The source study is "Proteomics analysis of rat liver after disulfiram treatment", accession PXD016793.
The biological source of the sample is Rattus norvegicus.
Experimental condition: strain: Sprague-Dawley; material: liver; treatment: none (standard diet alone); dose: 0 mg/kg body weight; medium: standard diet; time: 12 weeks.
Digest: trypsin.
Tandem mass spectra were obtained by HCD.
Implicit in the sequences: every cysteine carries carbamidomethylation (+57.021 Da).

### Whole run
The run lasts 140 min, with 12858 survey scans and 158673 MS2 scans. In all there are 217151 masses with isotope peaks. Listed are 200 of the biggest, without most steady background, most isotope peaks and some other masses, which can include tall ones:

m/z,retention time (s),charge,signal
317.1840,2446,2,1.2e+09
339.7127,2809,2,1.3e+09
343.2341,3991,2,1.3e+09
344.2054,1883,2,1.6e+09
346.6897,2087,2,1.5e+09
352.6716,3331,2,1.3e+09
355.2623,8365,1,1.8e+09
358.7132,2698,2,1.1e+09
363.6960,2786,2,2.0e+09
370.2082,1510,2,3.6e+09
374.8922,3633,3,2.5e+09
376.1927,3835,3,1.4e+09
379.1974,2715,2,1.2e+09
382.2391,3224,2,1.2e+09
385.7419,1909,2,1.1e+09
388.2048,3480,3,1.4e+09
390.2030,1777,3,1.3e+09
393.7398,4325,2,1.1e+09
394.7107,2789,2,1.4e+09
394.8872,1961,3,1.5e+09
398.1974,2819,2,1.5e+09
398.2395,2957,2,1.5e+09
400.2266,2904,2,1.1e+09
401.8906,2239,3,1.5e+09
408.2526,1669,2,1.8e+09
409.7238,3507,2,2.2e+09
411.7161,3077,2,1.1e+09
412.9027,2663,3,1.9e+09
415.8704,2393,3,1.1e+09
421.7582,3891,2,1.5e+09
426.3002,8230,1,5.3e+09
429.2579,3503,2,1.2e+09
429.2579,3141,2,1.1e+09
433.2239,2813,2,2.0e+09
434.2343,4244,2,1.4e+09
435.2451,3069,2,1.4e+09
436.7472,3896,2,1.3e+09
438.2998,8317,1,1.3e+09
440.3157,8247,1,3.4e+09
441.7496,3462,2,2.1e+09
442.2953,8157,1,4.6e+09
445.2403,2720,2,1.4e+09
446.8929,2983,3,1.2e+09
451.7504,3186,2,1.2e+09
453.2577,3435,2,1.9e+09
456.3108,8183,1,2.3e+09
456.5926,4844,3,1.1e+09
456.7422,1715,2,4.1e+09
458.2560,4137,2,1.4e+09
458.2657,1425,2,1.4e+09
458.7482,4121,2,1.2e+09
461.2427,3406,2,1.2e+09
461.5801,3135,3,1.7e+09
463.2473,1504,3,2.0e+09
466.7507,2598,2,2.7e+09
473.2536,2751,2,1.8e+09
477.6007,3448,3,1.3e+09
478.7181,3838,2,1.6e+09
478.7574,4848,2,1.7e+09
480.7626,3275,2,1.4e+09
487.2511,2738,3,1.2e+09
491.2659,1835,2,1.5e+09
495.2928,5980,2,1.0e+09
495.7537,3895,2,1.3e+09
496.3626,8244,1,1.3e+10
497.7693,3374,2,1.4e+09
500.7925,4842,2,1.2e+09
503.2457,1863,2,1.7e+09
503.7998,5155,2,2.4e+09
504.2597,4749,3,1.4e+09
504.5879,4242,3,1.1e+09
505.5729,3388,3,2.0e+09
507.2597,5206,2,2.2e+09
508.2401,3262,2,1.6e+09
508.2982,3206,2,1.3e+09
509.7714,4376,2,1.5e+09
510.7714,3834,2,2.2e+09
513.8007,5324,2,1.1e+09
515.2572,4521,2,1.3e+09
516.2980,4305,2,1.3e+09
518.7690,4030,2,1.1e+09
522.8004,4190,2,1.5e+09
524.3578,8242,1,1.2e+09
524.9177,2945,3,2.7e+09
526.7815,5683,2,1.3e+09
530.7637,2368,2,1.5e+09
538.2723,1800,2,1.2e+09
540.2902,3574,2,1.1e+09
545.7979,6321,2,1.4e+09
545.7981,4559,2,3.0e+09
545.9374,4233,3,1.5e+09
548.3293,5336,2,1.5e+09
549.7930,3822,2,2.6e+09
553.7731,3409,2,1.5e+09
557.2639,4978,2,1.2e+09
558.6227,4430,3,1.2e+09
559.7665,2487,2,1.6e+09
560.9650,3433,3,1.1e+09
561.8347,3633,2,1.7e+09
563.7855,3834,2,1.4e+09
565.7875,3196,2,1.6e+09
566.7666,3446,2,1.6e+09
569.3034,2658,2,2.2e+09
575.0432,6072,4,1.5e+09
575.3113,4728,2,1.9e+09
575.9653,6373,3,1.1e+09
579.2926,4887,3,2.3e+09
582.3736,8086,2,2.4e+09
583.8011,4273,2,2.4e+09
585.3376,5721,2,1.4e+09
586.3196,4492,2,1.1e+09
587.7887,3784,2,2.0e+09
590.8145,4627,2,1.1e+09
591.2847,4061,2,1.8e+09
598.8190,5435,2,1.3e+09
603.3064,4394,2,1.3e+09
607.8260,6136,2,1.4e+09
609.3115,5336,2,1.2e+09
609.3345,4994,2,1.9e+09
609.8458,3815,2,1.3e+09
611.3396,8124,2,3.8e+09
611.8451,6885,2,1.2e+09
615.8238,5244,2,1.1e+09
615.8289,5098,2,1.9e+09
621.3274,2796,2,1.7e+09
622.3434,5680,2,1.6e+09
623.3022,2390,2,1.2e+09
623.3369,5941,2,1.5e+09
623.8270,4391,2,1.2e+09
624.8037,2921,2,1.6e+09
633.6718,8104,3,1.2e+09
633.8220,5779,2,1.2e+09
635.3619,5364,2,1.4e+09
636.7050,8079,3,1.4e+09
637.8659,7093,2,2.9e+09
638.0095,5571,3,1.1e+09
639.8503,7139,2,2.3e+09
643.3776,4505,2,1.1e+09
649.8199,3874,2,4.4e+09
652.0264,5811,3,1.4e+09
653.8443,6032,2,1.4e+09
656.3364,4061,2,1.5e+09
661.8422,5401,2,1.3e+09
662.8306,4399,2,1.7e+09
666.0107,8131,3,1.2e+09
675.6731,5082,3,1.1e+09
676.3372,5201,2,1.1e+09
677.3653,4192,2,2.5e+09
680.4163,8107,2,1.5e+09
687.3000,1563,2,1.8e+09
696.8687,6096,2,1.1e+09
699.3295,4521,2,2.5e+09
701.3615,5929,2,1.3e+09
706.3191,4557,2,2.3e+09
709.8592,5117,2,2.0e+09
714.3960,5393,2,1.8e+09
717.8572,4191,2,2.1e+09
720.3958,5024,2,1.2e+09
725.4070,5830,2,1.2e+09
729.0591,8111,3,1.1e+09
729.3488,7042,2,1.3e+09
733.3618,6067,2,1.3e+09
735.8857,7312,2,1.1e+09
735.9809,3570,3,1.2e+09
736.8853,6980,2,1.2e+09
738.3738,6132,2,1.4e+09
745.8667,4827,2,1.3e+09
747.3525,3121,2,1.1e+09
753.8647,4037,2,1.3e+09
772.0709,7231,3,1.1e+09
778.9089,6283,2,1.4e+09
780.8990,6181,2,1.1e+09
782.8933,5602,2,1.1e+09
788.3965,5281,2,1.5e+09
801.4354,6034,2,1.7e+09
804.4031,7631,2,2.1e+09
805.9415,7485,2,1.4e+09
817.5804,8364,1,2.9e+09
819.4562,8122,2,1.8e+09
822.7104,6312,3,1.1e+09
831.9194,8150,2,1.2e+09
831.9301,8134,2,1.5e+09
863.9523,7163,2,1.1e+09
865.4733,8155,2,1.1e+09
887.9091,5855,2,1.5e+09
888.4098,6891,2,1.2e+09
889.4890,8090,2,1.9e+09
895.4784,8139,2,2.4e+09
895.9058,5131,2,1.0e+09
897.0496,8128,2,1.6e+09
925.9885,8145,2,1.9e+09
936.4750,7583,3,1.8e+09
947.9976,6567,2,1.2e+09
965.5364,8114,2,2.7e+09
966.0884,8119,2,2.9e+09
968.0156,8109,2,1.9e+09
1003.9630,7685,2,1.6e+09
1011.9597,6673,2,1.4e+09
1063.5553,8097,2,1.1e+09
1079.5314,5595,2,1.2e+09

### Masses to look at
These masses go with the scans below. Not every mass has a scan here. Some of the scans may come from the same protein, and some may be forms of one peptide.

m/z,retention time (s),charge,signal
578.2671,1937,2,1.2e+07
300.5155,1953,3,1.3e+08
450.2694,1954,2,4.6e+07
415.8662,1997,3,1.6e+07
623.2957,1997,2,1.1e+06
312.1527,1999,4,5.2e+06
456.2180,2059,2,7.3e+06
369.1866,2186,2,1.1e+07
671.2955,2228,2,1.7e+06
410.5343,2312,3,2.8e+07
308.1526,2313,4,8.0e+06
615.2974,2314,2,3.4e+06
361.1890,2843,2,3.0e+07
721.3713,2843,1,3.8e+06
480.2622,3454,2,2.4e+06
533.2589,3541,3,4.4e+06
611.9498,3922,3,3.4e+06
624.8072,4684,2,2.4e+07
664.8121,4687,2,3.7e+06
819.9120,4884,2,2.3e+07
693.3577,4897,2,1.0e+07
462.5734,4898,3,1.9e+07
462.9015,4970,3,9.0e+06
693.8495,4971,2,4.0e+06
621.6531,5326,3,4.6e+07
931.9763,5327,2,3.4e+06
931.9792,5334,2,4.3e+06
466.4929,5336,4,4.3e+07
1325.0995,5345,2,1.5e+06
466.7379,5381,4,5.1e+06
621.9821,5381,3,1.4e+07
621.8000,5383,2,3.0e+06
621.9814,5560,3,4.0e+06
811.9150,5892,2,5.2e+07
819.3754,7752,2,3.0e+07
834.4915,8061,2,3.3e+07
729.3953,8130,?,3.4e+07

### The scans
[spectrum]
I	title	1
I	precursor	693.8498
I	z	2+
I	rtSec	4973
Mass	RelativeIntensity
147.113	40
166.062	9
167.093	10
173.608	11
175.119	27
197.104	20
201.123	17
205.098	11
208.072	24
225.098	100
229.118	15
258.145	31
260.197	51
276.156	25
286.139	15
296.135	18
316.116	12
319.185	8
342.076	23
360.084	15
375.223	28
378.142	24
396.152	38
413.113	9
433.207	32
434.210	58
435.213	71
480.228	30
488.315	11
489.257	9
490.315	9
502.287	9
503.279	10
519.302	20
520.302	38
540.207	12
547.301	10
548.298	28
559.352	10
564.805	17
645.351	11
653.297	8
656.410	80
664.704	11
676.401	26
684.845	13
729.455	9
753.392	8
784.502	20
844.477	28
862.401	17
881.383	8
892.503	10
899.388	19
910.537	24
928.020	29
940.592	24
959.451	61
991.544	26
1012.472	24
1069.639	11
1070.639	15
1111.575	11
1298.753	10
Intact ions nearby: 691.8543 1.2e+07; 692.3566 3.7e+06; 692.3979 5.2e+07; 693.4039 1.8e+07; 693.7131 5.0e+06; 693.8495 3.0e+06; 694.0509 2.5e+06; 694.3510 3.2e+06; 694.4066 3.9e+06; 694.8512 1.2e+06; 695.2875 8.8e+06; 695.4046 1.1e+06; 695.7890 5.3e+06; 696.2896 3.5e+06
Call: EEHFN[Deamidated]GIALVEK [near certain]
Fragment assignments: {"147.11": "y1", "258.15": "y2-H2O", "276.16": "y2", "286.14": "int N[Deamidated]GI", "375.22": "y3", "378.14": "b3-H2O", "396.15": "b3", "433.21": "int FN[Deamidated]GI", "564.81": "y10^2", "684.85": "precursor-H2O^2", "729.46": "y7", "844.48": "y8", "881.38": "b8-H2O", "899.39": "b8", "991.54": "y9", "1012.47": "b9", "1111.58": "y10-NH3"}

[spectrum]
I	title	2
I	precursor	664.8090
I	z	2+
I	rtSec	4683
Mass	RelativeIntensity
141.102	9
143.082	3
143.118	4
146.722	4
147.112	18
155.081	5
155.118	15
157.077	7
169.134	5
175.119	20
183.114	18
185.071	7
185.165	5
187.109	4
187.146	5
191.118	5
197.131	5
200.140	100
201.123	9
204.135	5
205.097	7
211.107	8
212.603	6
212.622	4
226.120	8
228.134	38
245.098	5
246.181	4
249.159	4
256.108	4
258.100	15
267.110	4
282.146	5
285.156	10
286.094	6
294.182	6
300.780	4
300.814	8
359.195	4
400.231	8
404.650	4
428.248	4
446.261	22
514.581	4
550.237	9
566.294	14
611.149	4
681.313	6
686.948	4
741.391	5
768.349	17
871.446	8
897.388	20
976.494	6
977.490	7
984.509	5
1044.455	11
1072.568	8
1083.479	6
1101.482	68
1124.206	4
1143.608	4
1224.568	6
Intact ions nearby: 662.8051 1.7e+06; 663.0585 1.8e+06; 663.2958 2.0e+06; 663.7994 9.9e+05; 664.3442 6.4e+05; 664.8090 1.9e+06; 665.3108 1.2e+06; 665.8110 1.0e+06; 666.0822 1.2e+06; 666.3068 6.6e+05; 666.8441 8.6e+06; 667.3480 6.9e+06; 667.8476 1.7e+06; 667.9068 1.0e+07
Call: NIGFESDSGGAFK [near certain]
Fragment assignments: {"147.11": "y1", "200.14": "a2", "205.10": "int GF", "211.11": "b2-NH3", "228.13": "b2", "285.16": "b3", "294.18": "y2", "566.29": "y6", "681.31": "y7", "768.35": "y8", "897.39": "y9", "1044.46": "y10", "1083.48": "y11-H2O", "1101.48": "y11"}

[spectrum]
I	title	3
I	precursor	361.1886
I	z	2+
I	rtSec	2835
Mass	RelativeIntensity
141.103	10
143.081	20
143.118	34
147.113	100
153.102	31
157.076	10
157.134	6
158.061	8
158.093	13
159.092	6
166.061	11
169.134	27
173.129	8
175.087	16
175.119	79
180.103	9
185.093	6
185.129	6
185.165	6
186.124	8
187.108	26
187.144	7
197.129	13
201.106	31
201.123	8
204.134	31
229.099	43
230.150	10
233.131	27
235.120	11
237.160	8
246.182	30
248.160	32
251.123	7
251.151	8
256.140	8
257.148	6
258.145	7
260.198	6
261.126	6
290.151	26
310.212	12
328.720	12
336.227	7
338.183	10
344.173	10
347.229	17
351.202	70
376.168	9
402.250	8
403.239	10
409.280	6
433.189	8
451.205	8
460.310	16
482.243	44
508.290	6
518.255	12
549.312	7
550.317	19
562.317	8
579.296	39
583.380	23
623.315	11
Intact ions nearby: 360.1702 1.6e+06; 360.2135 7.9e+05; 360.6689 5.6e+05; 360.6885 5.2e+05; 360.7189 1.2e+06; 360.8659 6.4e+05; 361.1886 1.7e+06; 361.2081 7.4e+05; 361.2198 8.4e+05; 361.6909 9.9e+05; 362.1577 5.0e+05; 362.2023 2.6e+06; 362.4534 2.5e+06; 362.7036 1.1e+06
Call: AAPMFGK [very likely]
Fragment assignments: {"143.08": "b2", "147.11": "y1", "186.12": "y2-H2O", "187.11": "y2-NH3", "204.13": "y2", "290.15": "y5^2", "351.20": "y3", "376.17": "int PMF", "433.19": "int PMFG", "482.24": "y4", "579.30": "y5"}

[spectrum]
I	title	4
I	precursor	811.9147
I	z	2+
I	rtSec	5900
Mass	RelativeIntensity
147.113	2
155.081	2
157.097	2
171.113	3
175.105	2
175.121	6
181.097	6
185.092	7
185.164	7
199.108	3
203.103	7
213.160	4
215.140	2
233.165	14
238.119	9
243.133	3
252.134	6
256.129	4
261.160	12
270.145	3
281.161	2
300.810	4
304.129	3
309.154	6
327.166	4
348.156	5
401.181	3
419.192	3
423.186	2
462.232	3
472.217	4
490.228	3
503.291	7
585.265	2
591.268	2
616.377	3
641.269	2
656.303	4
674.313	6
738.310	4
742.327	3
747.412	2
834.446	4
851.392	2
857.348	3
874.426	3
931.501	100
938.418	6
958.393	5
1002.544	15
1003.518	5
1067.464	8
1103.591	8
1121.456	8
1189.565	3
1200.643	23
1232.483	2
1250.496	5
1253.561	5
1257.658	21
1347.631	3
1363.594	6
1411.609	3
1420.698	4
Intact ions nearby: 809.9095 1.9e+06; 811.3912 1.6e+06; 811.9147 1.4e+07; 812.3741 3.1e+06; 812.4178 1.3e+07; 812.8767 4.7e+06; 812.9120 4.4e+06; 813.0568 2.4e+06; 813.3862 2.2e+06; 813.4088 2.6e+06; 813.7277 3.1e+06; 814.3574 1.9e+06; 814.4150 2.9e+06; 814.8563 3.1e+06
Call: TTYGPTAPSMISAAVR [near certain]
Fragment assignments: {"155.08": "int GP", "171.11": "int AV", "175.11": "a2", "175.12": "y1", "181.10": "int PT-H2O", "185.09": "b2-H2O", "199.11": "int PT", "203.10": "b2", "238.12": "int GPT-H2O", "252.13": "int PTA-H2O", "256.13": "int GPT", "270.15": "int PTA", "327.17": "int GPTA", "348.16": "b3-H2O", "419.19": "int TYGP", "423.19": "b4", "503.29": "y5", "585.27": "int PTAPSM", "616.38": "y6", "674.31": "b7-H2O", "747.41": "y7", "834.45": "y8", "931.50": "y9", "1002.54": "y10", "1103.59": "y11", "1189.57": "b12-H2O", "1200.64": "y12", "1257.66": "y13", "1420.70": "y14"}
Probable co-eluting peptide: LFLEYTDTSYEDK [z=2] - y1 147.11, b2 261.16, y6 742.33, y7 857.35, y8 958.39, y9 1121.46, y10 1250.50, y11 1363.59

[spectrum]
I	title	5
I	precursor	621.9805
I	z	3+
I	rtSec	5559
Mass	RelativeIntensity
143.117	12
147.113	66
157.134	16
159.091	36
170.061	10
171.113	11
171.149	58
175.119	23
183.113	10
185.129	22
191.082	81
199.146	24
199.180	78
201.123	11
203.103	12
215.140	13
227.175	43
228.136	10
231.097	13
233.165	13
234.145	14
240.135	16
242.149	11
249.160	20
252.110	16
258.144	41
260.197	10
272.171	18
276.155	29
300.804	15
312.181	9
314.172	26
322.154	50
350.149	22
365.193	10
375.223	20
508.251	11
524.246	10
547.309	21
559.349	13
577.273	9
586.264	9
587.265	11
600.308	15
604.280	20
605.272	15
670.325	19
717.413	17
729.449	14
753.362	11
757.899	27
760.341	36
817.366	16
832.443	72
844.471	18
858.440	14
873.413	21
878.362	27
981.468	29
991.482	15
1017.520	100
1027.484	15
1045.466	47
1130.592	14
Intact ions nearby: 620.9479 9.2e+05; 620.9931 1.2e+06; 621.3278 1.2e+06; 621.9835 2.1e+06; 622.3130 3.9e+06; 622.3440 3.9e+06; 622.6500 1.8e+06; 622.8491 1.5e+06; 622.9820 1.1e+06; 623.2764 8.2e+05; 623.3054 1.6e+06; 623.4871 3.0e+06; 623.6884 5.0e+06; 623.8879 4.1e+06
Against scan 1, this peptide measures about 477.23 Da heavier. Recurring here: scan 1's y1, y2, y3, y7 and y8.
Call: YWKEEHFN[Deamidated]GIALVEK [near certain]
Fragment assignments: {"147.11": "y1", "159.09": "immonium W", "242.15": "int GIA", "258.14": "y2-H2O", "276.16": "y2", "322.15": "a2", "350.15": "b2", "375.22": "y3", "524.25": "int KEEH", "559.35": "y5", "729.45": "y7", "757.90": "y13^2", "844.47": "y8"}

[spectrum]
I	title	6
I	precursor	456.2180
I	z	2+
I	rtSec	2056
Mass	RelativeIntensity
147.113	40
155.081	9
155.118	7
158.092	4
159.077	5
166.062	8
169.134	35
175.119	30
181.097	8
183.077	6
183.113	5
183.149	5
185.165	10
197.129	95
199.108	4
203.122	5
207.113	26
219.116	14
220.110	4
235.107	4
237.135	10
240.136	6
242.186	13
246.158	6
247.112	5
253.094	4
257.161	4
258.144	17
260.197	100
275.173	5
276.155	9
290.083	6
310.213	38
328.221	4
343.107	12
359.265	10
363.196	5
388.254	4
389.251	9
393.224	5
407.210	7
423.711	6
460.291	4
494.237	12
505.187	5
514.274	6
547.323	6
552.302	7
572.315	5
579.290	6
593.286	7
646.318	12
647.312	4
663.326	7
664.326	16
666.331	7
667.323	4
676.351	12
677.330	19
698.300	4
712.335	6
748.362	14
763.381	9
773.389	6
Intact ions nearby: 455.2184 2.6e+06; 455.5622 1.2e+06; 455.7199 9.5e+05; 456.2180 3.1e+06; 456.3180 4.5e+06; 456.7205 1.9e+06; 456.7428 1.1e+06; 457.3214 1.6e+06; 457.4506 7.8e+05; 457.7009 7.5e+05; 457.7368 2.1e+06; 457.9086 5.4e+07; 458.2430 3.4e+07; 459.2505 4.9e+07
Call: YACELQK [very likely]
Fragment assignments: {"147.11": "y1", "207.11": "a2", "235.11": "b2", "257.16": "y2-H2O", "258.14": "y2-NH3", "275.17": "y2", "388.25": "y3", "677.33": "y5", "748.36": "y6"}

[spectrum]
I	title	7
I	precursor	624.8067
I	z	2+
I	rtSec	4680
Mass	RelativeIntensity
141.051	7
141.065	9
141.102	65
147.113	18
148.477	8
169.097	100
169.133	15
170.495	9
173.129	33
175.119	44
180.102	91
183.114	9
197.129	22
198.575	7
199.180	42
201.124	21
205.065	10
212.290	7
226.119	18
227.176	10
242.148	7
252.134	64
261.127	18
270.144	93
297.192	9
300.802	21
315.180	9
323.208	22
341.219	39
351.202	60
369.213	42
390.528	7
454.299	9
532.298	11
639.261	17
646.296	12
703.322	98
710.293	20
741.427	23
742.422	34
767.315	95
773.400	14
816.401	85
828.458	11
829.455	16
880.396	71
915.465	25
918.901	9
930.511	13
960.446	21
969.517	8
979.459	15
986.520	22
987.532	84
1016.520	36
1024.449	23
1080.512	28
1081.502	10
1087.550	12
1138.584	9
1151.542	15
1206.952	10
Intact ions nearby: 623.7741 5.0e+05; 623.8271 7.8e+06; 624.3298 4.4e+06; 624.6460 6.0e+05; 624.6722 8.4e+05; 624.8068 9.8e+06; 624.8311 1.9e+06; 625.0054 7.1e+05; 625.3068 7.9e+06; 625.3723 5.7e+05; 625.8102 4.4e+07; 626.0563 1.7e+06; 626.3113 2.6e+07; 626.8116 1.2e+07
Call: PATVLGAMEM[Oxidation]GR [toss-up] or PATVLGAM[Oxidation]EMGR [toss-up]
Fragment assignments (top candidate): {"141.10": "a2", "169.10": "b2", "173.13": "int TV-CO", "175.12": "y1", "183.11": "int TV-H2O", "201.12": "int TV", "205.07": "int M[Oxidation]G", "242.15": "a3", "252.13": "b3-H2O", "270.14": "b3", "341.22": "a4", "351.20": "b4-H2O", "369.21": "b4", "639.26": "y5", "646.30": "y6-CH4SO", "703.32": "y7-CH4SO", "710.29": "y6", "767.32": "y7", "816.40": "y8-CH4SO", "880.40": "y8", "915.47": "y9-CH4SO", "979.46": "y9", "1016.52": "y10-CH4SO", "1080.51": "y10", "1087.55": "y11-CH4SO", "1151.54": "y11"}

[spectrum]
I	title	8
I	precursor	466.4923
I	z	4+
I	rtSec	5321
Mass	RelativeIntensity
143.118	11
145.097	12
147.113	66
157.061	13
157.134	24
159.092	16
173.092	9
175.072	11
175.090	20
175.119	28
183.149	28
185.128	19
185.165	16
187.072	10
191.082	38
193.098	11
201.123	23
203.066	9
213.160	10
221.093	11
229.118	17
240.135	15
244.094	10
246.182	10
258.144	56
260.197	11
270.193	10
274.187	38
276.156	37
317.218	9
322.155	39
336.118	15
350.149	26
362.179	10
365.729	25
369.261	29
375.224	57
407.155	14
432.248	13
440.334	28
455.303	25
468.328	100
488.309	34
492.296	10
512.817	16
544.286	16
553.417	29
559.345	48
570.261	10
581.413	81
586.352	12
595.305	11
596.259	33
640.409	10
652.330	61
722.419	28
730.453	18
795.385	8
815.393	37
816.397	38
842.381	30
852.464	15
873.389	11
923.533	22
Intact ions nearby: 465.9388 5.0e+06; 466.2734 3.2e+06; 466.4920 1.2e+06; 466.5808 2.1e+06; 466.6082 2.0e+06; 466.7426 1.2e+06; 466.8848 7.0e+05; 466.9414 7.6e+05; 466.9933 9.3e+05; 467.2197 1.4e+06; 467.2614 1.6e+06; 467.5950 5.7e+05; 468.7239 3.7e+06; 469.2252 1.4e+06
Compared with scan 5, the neutral mass is about 0.98 Da lighter. The peaks in common include scan 5's b2, y1, y2, y3 and y5.
Call: YWKEEHFNGIALVEK [near certain]
Fragment assignments: {"147.11": "y1", "159.09": "immonium W", "258.14": "y2-H2O", "276.16": "y2", "322.16": "a2", "350.15": "b2", "375.22": "y3", "488.31": "y4", "559.35": "y5", "596.26": "b9^2", "873.39": "b6"}

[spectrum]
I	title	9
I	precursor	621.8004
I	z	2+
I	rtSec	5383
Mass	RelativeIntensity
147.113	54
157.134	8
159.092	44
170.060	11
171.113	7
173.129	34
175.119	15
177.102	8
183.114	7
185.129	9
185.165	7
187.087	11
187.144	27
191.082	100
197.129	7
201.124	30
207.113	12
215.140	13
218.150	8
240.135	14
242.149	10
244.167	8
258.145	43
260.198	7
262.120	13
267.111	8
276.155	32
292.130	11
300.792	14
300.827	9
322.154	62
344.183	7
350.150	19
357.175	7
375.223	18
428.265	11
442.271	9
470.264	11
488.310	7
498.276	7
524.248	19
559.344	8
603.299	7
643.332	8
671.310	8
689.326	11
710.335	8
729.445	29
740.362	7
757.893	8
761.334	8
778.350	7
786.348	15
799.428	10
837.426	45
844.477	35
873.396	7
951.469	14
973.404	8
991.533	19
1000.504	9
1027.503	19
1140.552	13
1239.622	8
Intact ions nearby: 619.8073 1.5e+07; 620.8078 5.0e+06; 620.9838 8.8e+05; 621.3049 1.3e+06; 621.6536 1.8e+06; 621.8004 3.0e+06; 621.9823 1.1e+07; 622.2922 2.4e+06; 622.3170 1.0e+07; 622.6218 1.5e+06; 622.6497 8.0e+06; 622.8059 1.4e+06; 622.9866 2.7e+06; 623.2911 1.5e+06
Call: SGFNPNQGFFK [likely]
Fragment assignments: {"147.11": "y1", "292.13": "b3", "498.28": "y4", "837.43": "y7", "951.47": "y8"}

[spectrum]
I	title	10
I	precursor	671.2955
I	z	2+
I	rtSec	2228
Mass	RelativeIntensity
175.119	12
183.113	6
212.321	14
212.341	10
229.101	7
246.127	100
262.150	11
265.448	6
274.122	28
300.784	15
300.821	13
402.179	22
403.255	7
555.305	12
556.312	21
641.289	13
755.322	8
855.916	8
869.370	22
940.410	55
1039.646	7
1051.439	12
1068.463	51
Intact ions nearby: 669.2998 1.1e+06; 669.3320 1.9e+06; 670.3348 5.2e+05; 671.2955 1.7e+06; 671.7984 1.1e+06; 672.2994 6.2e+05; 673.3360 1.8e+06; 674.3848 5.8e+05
Call: CLQANNYSESR [near certain]
Fragment assignments: {"175.12": "y1", "246.13": "a2", "262.15": "y2", "274.12": "b2", "402.18": "b3", "641.29": "y5", "755.32": "y6", "869.37": "y7", "940.41": "y8", "1051.44": "y9-NH3", "1068.46": "y9"}

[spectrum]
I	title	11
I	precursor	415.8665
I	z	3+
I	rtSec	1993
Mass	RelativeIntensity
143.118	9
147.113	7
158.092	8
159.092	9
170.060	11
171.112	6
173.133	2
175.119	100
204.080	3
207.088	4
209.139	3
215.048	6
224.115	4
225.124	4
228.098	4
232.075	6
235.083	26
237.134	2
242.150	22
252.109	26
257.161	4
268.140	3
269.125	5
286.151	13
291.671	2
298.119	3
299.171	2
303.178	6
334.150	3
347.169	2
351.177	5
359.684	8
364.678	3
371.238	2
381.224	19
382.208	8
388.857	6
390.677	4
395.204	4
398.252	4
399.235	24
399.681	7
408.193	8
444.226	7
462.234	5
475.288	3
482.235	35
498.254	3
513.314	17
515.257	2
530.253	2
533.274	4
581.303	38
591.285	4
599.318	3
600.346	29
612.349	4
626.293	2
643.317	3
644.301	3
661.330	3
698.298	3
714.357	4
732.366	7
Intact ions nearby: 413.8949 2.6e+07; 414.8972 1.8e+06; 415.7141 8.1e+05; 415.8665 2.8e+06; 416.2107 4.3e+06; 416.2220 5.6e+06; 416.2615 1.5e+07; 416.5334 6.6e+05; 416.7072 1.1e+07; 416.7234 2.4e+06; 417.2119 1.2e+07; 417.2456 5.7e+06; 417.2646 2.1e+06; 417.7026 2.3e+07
Call: WM[Oxidation]YHHSQLK [very likely]
Fragment assignments: {"147.11": "y1", "159.09": "immonium W", "475.29": "y4", "498.25": "y8-CH4SO^2", "530.25": "y8^2", "612.35": "y5", "732.37": "y6-NH3"}

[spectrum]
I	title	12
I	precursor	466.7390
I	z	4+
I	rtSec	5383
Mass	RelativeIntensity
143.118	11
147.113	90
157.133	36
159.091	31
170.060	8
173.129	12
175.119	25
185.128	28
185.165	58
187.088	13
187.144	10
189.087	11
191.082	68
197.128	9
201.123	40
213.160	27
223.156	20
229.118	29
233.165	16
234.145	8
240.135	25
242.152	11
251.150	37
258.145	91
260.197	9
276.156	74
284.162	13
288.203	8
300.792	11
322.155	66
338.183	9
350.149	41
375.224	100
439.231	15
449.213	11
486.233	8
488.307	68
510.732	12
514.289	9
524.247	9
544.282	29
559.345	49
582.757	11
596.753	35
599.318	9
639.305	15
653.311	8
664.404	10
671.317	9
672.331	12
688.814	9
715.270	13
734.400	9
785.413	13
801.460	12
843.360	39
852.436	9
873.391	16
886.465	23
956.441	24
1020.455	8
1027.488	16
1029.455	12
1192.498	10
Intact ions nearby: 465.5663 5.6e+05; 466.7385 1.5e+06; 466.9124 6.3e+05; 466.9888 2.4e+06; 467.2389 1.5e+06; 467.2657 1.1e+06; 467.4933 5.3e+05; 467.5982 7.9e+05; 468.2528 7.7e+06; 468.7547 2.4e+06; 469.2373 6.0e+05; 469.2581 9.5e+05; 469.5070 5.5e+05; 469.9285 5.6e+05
Same neutral mass as scan 5, at another charge, but 3 min earlier. Recurring here: scan 5's b2, y1, y2, y3 and y5.
Call: YWKEEHFN[Deamidated]GIALVEK [very likely]
Fragment assignments: {"147.11": "y1", "157.13": "int IA-CO", "159.09": "immonium W", "185.13": "int IA", "185.17": "int LV-CO", "201.12": "int VE-CO", "213.16": "int LV", "229.12": "int VE", "242.15": "int GIA", "258.15": "y2-H2O", "276.16": "y2", "322.16": "a2", "350.15": "b2", "375.22": "y3", "488.31": "y4", "510.73": "b7^2", "524.25": "int KEEH", "559.35": "y5", "596.75": "b9^2", "688.81": "b11^2", "873.39": "b6", "1020.46": "b7", "1192.50": "b9"}

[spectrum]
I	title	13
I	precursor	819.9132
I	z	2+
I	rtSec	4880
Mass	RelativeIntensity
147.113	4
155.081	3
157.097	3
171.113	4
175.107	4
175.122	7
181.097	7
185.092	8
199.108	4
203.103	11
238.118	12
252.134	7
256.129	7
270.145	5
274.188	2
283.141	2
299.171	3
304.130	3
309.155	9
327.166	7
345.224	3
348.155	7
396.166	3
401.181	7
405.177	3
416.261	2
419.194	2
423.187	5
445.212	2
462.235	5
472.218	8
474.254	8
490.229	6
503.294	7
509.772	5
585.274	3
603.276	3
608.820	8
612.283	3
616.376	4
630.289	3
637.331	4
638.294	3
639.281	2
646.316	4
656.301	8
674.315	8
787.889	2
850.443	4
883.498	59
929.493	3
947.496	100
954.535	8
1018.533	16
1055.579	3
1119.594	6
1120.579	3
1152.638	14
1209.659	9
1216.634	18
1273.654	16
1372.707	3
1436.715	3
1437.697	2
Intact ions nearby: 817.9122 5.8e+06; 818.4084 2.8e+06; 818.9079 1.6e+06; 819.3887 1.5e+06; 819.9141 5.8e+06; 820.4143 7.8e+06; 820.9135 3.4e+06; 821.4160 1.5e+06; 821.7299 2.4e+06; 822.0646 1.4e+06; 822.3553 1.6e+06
Relative to scan 4, this peptide measures about 16.00 Da heavier. Shared peaks include scan 4's b2, b4, y5 and y6. Shifted by that mass: that scan's y8 to 850.44, y9 to 947.50, y10 to 1018.53, y11 to 1119.59, y12 to 1216.63.
Call: TTYGPTAPSM[Oxidation]ISAAVR [near certain]
Fragment assignments: {"155.08": "int GP", "171.11": "int AV", "175.11": "a2", "181.10": "int PT-H2O", "185.09": "b2-H2O", "199.11": "int PT", "203.10": "b2", "238.12": "int GPT-H2O", "252.13": "int PTA-H2O", "256.13": "int GPT", "270.15": "int PTA", "274.19": "y2", "327.17": "int GPTA", "345.22": "y3", "348.16": "b3-H2O", "405.18": "b4-H2O", "416.26": "y4", "419.19": "int TYGP", "423.19": "b4", "445.21": "int PSM[Oxidation]I", "474.25": "y9^2", "503.29": "y5", "509.77": "y10^2", "603.28": "b6-H2O", "608.82": "y12^2", "616.38": "y6", "637.33": "y13^2", "674.32": "b7-H2O", "850.44": "y8", "883.50": "y9-CH4SO", "929.49": "y9-H2O", "947.50": "y9", "954.54": "y10-CH4SO", "1018.53": "y10", "1055.58": "y11-CH4SO", "1119.59": "y11", "1152.64": "y12-CH4SO", "1209.66": "y13-CH4SO", "1216.63": "y12", "1273.65": "y13", "1436.72": "y14"}

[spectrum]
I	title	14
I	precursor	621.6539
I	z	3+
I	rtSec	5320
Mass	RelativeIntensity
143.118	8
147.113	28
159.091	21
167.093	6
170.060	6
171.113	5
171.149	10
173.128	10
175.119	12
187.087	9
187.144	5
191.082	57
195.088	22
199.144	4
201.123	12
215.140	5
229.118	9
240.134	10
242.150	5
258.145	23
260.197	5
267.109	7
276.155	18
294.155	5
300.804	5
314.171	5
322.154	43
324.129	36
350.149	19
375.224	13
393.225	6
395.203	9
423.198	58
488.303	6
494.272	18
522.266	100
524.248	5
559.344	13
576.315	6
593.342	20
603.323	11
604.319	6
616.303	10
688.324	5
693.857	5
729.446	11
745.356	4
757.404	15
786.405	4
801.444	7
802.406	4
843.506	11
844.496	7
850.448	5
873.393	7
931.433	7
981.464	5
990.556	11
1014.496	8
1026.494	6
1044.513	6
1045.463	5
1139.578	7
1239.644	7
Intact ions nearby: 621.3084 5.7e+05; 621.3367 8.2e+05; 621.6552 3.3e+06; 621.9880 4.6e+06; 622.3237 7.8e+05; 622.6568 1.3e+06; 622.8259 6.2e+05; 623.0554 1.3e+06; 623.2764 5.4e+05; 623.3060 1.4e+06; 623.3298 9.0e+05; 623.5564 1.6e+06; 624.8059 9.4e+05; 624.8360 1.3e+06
Same neutral mass as scan 8, at another charge and at about the same time. Shared peaks include scan 8's b2, b6, y1, y2, y3, y4 and y5.
Call: YWKEEHFNGIALVEK [near certain]
Fragment assignments: {"147.11": "y1", "159.09": "immonium W", "242.15": "int GIA", "258.15": "y2-H2O", "276.16": "y2", "322.15": "a2", "350.15": "b2", "375.22": "y3", "488.30": "y4", "524.25": "int KEEH", "559.34": "y5", "688.32": "b11^2", "729.45": "y7", "757.40": "y13^2", "843.51": "y8", "850.45": "y14^2", "873.39": "b6", "990.56": "y9", "1239.64": "y11-NH3"}

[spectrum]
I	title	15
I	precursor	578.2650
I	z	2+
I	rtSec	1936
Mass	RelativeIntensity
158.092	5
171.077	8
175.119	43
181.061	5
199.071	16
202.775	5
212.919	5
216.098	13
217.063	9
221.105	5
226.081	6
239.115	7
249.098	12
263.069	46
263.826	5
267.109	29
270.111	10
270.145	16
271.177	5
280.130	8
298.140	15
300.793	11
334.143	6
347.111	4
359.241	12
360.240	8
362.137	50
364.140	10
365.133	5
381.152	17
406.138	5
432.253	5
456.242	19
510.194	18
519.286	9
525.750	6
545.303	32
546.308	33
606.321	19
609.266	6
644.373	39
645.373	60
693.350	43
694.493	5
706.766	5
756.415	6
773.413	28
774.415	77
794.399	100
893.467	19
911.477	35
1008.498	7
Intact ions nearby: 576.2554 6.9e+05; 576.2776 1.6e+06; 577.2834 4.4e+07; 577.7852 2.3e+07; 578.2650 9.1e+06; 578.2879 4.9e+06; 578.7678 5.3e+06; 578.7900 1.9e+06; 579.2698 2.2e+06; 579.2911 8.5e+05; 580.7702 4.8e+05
Call: M[Oxidation]DVTSSSASVR [very likely]
Fragment assignments: {"158.09": "y1-NH3", "175.12": "y1", "199.07": "b2-CH4SO", "263.07": "b2", "298.14": "b3-CH4SO", "334.14": "a3", "362.14": "b3", "432.25": "y4", "519.29": "y5", "606.32": "y6", "693.35": "y7", "794.40": "y8", "893.47": "y9", "1008.50": "y10"}
Probable co-eluting peptide: NEHEVGEAIR [z=2] - y3 359.24, b3 381.15, b4 510.19, y5 545.30, b5 609.27, y6 644.37, y7 773.41

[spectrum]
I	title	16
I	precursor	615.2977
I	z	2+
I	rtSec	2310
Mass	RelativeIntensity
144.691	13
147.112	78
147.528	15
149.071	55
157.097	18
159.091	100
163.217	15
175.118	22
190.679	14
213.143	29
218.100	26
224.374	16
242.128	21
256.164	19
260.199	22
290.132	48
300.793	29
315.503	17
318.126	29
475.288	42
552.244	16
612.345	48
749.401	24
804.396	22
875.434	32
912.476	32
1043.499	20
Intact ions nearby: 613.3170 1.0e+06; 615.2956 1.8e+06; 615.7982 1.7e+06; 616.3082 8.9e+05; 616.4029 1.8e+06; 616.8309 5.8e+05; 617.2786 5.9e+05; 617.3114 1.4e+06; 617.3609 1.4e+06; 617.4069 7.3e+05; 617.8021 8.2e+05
Relative to scan 11, the neutral mass is about 16.00 Da lighter. Shared peaks include scan 11's y1, y4 and y5.
Call: WMYHHSQLK [near certain]
Fragment assignments: {"147.11": "y1", "159.09": "immonium W", "260.20": "y2", "290.13": "a2", "318.13": "b2", "475.29": "y4", "612.35": "y5", "749.40": "y6", "912.48": "y7", "1043.50": "y8"}

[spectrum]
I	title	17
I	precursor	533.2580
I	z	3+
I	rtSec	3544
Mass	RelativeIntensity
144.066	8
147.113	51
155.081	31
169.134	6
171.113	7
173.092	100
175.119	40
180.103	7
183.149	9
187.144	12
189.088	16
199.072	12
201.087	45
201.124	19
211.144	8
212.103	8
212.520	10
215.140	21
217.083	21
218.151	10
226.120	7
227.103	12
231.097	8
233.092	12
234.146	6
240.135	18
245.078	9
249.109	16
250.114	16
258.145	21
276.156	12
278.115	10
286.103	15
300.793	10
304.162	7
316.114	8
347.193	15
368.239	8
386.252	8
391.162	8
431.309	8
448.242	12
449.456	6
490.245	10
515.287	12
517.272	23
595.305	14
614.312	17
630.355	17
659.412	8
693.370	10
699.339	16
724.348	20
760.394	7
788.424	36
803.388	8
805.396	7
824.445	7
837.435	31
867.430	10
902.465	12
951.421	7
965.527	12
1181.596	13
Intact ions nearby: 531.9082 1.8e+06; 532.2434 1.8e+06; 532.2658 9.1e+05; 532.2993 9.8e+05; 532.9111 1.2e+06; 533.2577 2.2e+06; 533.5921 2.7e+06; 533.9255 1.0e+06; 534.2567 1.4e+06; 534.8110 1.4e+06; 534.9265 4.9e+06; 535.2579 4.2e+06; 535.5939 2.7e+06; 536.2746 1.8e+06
Call: AEDTSEKLEFTAEK [near certain]
Fragment assignments: {"147.11": "y1", "173.09": "a2", "201.09": "b2", "258.15": "y2-H2O", "276.16": "y2", "316.11": "b3", "347.19": "y3", "448.24": "y4", "595.31": "y5", "699.34": "y12^2", "724.35": "y6", "837.44": "y7", "965.53": "y8", "1181.60": "y10"}
Probable co-eluting peptide: YNGTLNLDR [z=2] - y1 175.12, b2 278.12, y4 517.27, y5 630.36, y7 788.42, y8 902.47

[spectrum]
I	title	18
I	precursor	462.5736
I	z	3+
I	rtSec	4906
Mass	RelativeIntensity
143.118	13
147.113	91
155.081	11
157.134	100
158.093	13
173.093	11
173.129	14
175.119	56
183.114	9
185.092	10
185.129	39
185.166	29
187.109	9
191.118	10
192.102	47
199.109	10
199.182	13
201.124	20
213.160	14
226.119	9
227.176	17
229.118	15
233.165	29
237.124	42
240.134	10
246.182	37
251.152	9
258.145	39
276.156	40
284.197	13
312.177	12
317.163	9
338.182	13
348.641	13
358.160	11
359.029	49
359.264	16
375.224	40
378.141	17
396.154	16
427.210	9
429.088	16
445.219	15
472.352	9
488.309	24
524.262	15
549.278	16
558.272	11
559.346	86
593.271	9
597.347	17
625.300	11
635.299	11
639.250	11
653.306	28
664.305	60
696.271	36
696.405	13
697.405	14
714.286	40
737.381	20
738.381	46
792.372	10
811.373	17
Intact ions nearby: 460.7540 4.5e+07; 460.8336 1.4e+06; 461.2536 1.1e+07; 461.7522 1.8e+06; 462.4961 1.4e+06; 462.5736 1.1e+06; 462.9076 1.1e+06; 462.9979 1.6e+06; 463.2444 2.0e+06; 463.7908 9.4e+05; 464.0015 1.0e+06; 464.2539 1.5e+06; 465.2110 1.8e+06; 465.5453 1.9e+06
Compared with scan 1, the neutral mass is about 0.99 Da lighter. Shared peaks include scan 1's b3, y1, y2 and y3.
Call: EEHFNGIALVEK [near certain]
Fragment assignments: {"147.11": "y1", "258.15": "y2-H2O", "276.16": "y2", "284.20": "int ALV", "348.64": "b6-H2O^2", "375.22": "y3", "378.14": "b3-H2O", "396.15": "b3", "488.31": "y4", "559.35": "y5", "639.25": "b5-H2O", "696.27": "b6-H2O", "714.29": "b6"}

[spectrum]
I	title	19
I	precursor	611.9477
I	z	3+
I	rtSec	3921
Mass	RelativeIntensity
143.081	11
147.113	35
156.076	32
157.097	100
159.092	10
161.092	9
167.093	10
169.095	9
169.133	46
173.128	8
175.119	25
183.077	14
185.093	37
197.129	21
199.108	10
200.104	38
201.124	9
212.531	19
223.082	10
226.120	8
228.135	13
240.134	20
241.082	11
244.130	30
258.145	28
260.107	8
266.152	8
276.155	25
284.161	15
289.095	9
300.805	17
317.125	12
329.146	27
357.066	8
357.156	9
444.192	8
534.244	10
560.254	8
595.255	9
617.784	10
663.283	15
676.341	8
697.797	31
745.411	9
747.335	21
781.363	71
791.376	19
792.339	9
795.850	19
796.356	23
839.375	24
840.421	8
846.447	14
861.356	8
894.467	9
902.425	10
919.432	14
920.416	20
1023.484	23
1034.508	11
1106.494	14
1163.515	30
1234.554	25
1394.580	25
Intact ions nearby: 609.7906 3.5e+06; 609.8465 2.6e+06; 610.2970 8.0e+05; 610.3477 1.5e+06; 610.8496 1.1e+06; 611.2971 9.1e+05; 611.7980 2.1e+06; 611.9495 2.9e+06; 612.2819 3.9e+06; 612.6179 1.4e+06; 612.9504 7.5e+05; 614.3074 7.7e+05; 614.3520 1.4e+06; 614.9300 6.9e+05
Call: GVSPVCAGWEKEEEEK [near certain]
Fragment assignments: {"147.11": "y1", "157.10": "b2", "159.09": "immonium W", "169.13": "int PV-CO", "185.09": "int SP", "197.13": "int PV", "226.12": "b3-H2O", "244.13": "b3", "258.15": "y2-H2O", "260.11": "int VC", "266.15": "int VSP-H2O", "276.16": "y2", "284.16": "int VSP", "289.10": "int CAG", "357.16": "int PVC", "444.19": "int SPVC", "534.24": "y4", "617.78": "y10^2", "663.28": "y5", "697.80": "y11^2", "747.34": "y12^2", "791.38": "y6", "795.85": "y13^2", "796.36": "y13^2 isotope", "839.38": "y14^2", "902.43": "y7-H2O", "920.42": "y7", "1106.49": "y8", "1163.52": "y9", "1234.55": "y10", "1394.58": "y11"}

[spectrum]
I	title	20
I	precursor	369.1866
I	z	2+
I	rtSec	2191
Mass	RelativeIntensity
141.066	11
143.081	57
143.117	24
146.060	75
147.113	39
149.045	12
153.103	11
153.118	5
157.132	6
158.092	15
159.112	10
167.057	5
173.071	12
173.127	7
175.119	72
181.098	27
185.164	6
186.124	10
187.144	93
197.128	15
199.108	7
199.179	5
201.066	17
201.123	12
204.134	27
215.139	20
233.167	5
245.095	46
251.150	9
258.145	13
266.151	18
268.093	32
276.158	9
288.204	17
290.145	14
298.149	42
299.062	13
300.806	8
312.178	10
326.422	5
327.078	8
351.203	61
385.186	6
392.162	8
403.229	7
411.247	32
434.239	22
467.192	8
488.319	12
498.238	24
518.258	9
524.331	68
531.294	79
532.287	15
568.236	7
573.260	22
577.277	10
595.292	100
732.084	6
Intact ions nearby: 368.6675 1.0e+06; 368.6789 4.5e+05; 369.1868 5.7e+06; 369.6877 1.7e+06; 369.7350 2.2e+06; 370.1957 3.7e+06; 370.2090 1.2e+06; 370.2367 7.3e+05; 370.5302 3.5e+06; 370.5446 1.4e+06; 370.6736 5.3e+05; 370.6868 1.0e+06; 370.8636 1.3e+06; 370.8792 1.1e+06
Compared with scan 3, the neutral mass is about 16.00 Da heavier. Recurring here: that scan's b2, y1, y2 and y3. Shifted by that mass, divided by the ion's charge: scan 3's y4 to 498.24, y5 to 595.29, y5^2 to 298.15.
Call: AAPM[Oxidation]FGK [near certain]
Fragment assignments: {"143.08": "b2", "147.11": "y1", "186.12": "y2-H2O", "204.13": "y2", "266.15": "y5-CH4SO^2", "298.15": "y5^2", "351.20": "y3", "392.16": "int PM[Oxidation]F", "434.24": "y4-CH4SO", "498.24": "y4", "531.29": "y5-CH4SO", "595.29": "y5"}

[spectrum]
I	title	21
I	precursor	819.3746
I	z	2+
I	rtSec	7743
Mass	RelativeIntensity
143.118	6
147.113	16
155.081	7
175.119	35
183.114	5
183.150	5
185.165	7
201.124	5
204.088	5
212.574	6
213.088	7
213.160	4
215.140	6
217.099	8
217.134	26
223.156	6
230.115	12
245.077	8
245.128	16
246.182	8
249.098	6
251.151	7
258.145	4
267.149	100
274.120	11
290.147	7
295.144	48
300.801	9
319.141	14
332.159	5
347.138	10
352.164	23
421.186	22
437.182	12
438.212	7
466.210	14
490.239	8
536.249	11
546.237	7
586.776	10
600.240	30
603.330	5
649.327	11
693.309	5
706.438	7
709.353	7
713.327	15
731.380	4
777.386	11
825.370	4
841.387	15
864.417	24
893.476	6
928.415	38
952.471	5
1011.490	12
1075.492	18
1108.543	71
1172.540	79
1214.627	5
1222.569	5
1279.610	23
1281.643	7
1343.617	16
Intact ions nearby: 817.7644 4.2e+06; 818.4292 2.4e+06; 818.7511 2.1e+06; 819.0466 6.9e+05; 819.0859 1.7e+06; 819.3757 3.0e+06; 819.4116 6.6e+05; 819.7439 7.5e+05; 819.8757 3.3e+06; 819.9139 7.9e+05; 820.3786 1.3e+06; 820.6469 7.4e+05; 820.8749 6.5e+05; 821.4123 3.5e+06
Call: FFGNPFSQLYM[Oxidation]DR [near certain]
Fragment assignments: {"175.12": "y1", "217.13": "int PF-CO", "245.13": "int PF", "267.15": "a2", "290.15": "y2", "295.14": "b2", "319.14": "int FGN", "332.16": "int PFS", "352.16": "b3", "437.18": "y3", "438.21": "a4", "466.21": "b4", "536.25": "y4-CH4SO", "546.24": "b5-NH3", "586.78": "y9^2", "600.24": "y4", "649.33": "y5-CH4SO", "693.31": "b6-NH3", "713.33": "y5", "777.39": "y6-CH4SO", "841.39": "y6", "864.42": "y7-CH4SO", "928.42": "y7", "1011.49": "y8-CH4SO", "1075.49": "y8", "1108.54": "y9-CH4SO", "1172.54": "y9", "1279.61": "y11-CH4SO", "1343.62": "y11"}

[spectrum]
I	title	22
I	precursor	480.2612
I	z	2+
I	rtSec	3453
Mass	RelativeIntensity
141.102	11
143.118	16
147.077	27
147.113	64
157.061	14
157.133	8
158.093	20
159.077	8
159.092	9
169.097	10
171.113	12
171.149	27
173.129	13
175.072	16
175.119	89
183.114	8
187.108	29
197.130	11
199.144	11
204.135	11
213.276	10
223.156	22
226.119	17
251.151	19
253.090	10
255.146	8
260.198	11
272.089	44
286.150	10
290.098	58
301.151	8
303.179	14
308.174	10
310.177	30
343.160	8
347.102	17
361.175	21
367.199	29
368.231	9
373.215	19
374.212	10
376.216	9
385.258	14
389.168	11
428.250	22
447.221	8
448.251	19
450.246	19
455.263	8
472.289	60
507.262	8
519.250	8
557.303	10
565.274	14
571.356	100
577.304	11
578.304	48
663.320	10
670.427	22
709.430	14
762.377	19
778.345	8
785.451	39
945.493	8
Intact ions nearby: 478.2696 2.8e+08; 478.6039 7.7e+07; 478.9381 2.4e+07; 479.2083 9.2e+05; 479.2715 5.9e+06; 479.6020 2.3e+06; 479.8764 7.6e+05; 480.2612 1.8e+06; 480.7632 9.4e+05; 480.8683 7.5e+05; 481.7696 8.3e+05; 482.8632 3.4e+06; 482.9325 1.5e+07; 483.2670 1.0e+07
Call: SSDVVSPLR [near certain]
Fragment assignments: {"147.08": "a2", "157.06": "b2-H2O", "158.09": "y1-NH3", "169.10": "int VS-H2O", "171.15": "int VV-CO", "175.07": "b2", "175.12": "y1", "187.11": "int VS", "199.14": "int VV", "272.09": "b3-H2O", "290.10": "b3", "361.18": "a4", "368.23": "y3-NH3", "385.26": "y3", "389.17": "b4", "455.26": "y4-NH3", "472.29": "y4", "571.36": "y5", "670.43": "y6", "785.45": "y7"}

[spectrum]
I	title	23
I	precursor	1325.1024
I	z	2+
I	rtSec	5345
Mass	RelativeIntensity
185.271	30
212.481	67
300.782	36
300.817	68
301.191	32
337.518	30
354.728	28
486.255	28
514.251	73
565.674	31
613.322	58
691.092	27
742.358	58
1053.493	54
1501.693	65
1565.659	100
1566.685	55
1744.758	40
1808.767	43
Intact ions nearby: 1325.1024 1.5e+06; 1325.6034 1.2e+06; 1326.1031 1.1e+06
Call: ALAEEVEVQDGPNEDGNM[Oxidation]FMRPGK [toss-up] or ALAEEVEVQDGPNEDGNMFM[Oxidation]RPGK [toss-up]
Fragment assignments (top candidate): {"301.19": "y3", "486.26": "a5", "514.25": "b5", "613.32": "b6", "742.36": "b7", "1053.49": "y9", "1501.69": "y14-CH4SO", "1565.66": "y14", "1744.76": "y16-CH4SO", "1808.77": "y16"}

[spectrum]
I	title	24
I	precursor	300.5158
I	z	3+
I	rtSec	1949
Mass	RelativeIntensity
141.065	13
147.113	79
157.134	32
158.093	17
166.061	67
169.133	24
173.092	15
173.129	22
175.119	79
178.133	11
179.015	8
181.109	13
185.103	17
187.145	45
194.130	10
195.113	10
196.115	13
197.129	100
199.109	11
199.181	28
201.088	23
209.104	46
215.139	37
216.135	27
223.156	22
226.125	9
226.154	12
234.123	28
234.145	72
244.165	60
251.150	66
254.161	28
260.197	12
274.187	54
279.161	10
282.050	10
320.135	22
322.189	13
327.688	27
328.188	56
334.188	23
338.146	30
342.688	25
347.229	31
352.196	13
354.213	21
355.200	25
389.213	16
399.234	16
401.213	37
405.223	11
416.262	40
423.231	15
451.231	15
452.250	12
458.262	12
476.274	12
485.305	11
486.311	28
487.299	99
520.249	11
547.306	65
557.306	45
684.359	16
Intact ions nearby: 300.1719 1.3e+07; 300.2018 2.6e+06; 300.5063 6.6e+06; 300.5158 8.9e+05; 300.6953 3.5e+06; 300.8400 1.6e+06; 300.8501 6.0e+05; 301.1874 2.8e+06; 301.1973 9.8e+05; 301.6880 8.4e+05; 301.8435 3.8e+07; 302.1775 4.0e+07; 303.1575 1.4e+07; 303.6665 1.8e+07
Call: TLKPADVR [very likely]
Fragment assignments: {"158.09": "y1-NH3", "175.12": "y1", "187.15": "a2", "195.11": "y3^2", "197.13": "b2-H2O", "215.14": "b2", "274.19": "y2", "279.16": "y5^2", "354.21": "b7-H2O^2", "389.21": "y3", "557.31": "y5"}

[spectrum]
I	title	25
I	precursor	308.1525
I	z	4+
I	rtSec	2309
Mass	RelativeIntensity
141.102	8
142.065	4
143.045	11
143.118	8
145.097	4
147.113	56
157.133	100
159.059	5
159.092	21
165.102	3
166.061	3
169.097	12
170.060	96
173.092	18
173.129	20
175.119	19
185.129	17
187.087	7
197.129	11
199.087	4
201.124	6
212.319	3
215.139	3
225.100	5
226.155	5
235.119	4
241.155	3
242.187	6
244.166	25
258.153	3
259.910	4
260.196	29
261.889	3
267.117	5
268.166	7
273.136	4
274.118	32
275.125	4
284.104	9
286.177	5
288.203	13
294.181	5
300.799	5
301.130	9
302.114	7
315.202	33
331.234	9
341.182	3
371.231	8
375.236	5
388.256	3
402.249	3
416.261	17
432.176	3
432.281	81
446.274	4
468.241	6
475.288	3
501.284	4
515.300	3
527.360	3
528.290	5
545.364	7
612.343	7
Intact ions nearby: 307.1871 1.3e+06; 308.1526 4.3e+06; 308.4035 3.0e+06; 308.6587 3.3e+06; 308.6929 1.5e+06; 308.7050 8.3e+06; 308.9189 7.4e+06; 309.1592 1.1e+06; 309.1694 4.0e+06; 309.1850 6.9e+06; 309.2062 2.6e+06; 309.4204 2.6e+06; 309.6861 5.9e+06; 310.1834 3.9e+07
The same neutral mass as scan 16, at another charge and at about the same time. Shared peaks include scan 16's y1, y2, y4 and y5.
Call: WMYHHSQLK [near certain]
Fragment assignments: {"147.11": "y1", "159.09": "immonium W", "242.19": "y2-H2O", "260.20": "y2", "371.23": "y3-NH3", "388.26": "y3", "475.29": "y4", "612.34": "y5"}

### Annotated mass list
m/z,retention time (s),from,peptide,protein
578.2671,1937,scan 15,M[Oxidation]DVTSSSASVR,Akr7a3
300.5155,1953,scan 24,TLKPADVR,Akr7a3
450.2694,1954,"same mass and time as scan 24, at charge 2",TLKPADVR,Akr7a3
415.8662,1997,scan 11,WM[Oxidation]YHHSQLK,Akr7a3
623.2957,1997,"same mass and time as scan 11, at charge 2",WM[Oxidation]YHHSQLK,Akr7a3
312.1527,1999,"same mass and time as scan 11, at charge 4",WM[Oxidation]YHHSQLK,Akr7a3
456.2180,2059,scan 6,YACELQK,Cmc4
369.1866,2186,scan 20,AAPM[Oxidation]FGK,Akr7a3
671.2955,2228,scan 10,CLQANNYSESR,Cmc4
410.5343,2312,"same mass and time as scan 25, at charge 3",WMYHHSQLK,Akr7a3
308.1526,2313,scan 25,WMYHHSQLK,Akr7a3
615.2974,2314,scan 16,WMYHHSQLK,Akr7a3
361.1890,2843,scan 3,AAPMFGK,Akr7a3
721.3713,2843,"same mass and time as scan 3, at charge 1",AAPMFGK,Akr7a3
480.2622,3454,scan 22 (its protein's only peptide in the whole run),SSDVVSPLR,Ltn1 (rests on one peptide)
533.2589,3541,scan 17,AEDTSEKLEFTAEK,Nup50
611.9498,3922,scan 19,GVSPVCAGWEKEEEEK,Cmc4
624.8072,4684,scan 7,PATVLGAMEM[Oxidation]GR (site uncertain),Akr7a3
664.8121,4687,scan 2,NIGFESDSGGAFK,Nup50
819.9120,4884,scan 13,TTYGPTAPSM[Oxidation]ISAAVR,Akr7a3
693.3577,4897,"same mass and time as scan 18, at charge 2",EEHFNGIALVEK,Akr7a3
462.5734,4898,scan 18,EEHFNGIALVEK,Akr7a3
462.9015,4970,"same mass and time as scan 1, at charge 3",EEHFN[Deamidated]GIALVEK,Akr7a3
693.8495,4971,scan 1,EEHFN[Deamidated]GIALVEK,Akr7a3
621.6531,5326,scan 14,YWKEEHFNGIALVEK,Akr7a3
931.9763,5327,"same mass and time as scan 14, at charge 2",YWKEEHFNGIALVEK,Akr7a3
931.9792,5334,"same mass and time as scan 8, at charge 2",YWKEEHFNGIALVEK,Akr7a3
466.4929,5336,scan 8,YWKEEHFNGIALVEK,Akr7a3
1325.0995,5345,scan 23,ALAEEVEVQDGPNEDGNM[Oxidation]FMRPGK (site uncertain),Cyc1
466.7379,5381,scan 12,YWKEEHFN[Deamidated]GIALVEK,Akr7a3
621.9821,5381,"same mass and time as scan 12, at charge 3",YWKEEHFN[Deamidated]GIALVEK,Akr7a3
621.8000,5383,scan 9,SGFNPNQGFFK (uncertain),"Ube3c, if the peptide is right"
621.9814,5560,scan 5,YWKEEHFN[Deamidated]GIALVEK,Akr7a3
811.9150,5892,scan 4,TTYGPTAPSMISAAVR,Akr7a3
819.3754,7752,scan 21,FFGNPFSQLYM[Oxidation]DR,Akr7a3
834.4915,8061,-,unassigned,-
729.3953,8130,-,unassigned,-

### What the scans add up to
- Scans 1, 3, 4, 5, 7, 8, 11, 12, 13, 14, 15, 16, 18, 20, 21, 24 and 25: 9 peptides of Aldo-keto reductase family 7 member A3 (Akr7a3, P38918). These scans cover residues 6-17, 19-29, 74-88, 219-246 and 250-274 of its 327 residues.
- Scans 2 and 17: 2 peptides of Nuclear pore complex protein Nup50 (Nup50, O08587). These scans cover residues 47-59 and 244-257 of its 467 residues.
- Scans 6, 10 and 19: 3 peptides of Cx9C motif-containing protein 4 (Cmc4, A6KNC3). These scans cover residues 10-27 and 45-60 of its 68 residues.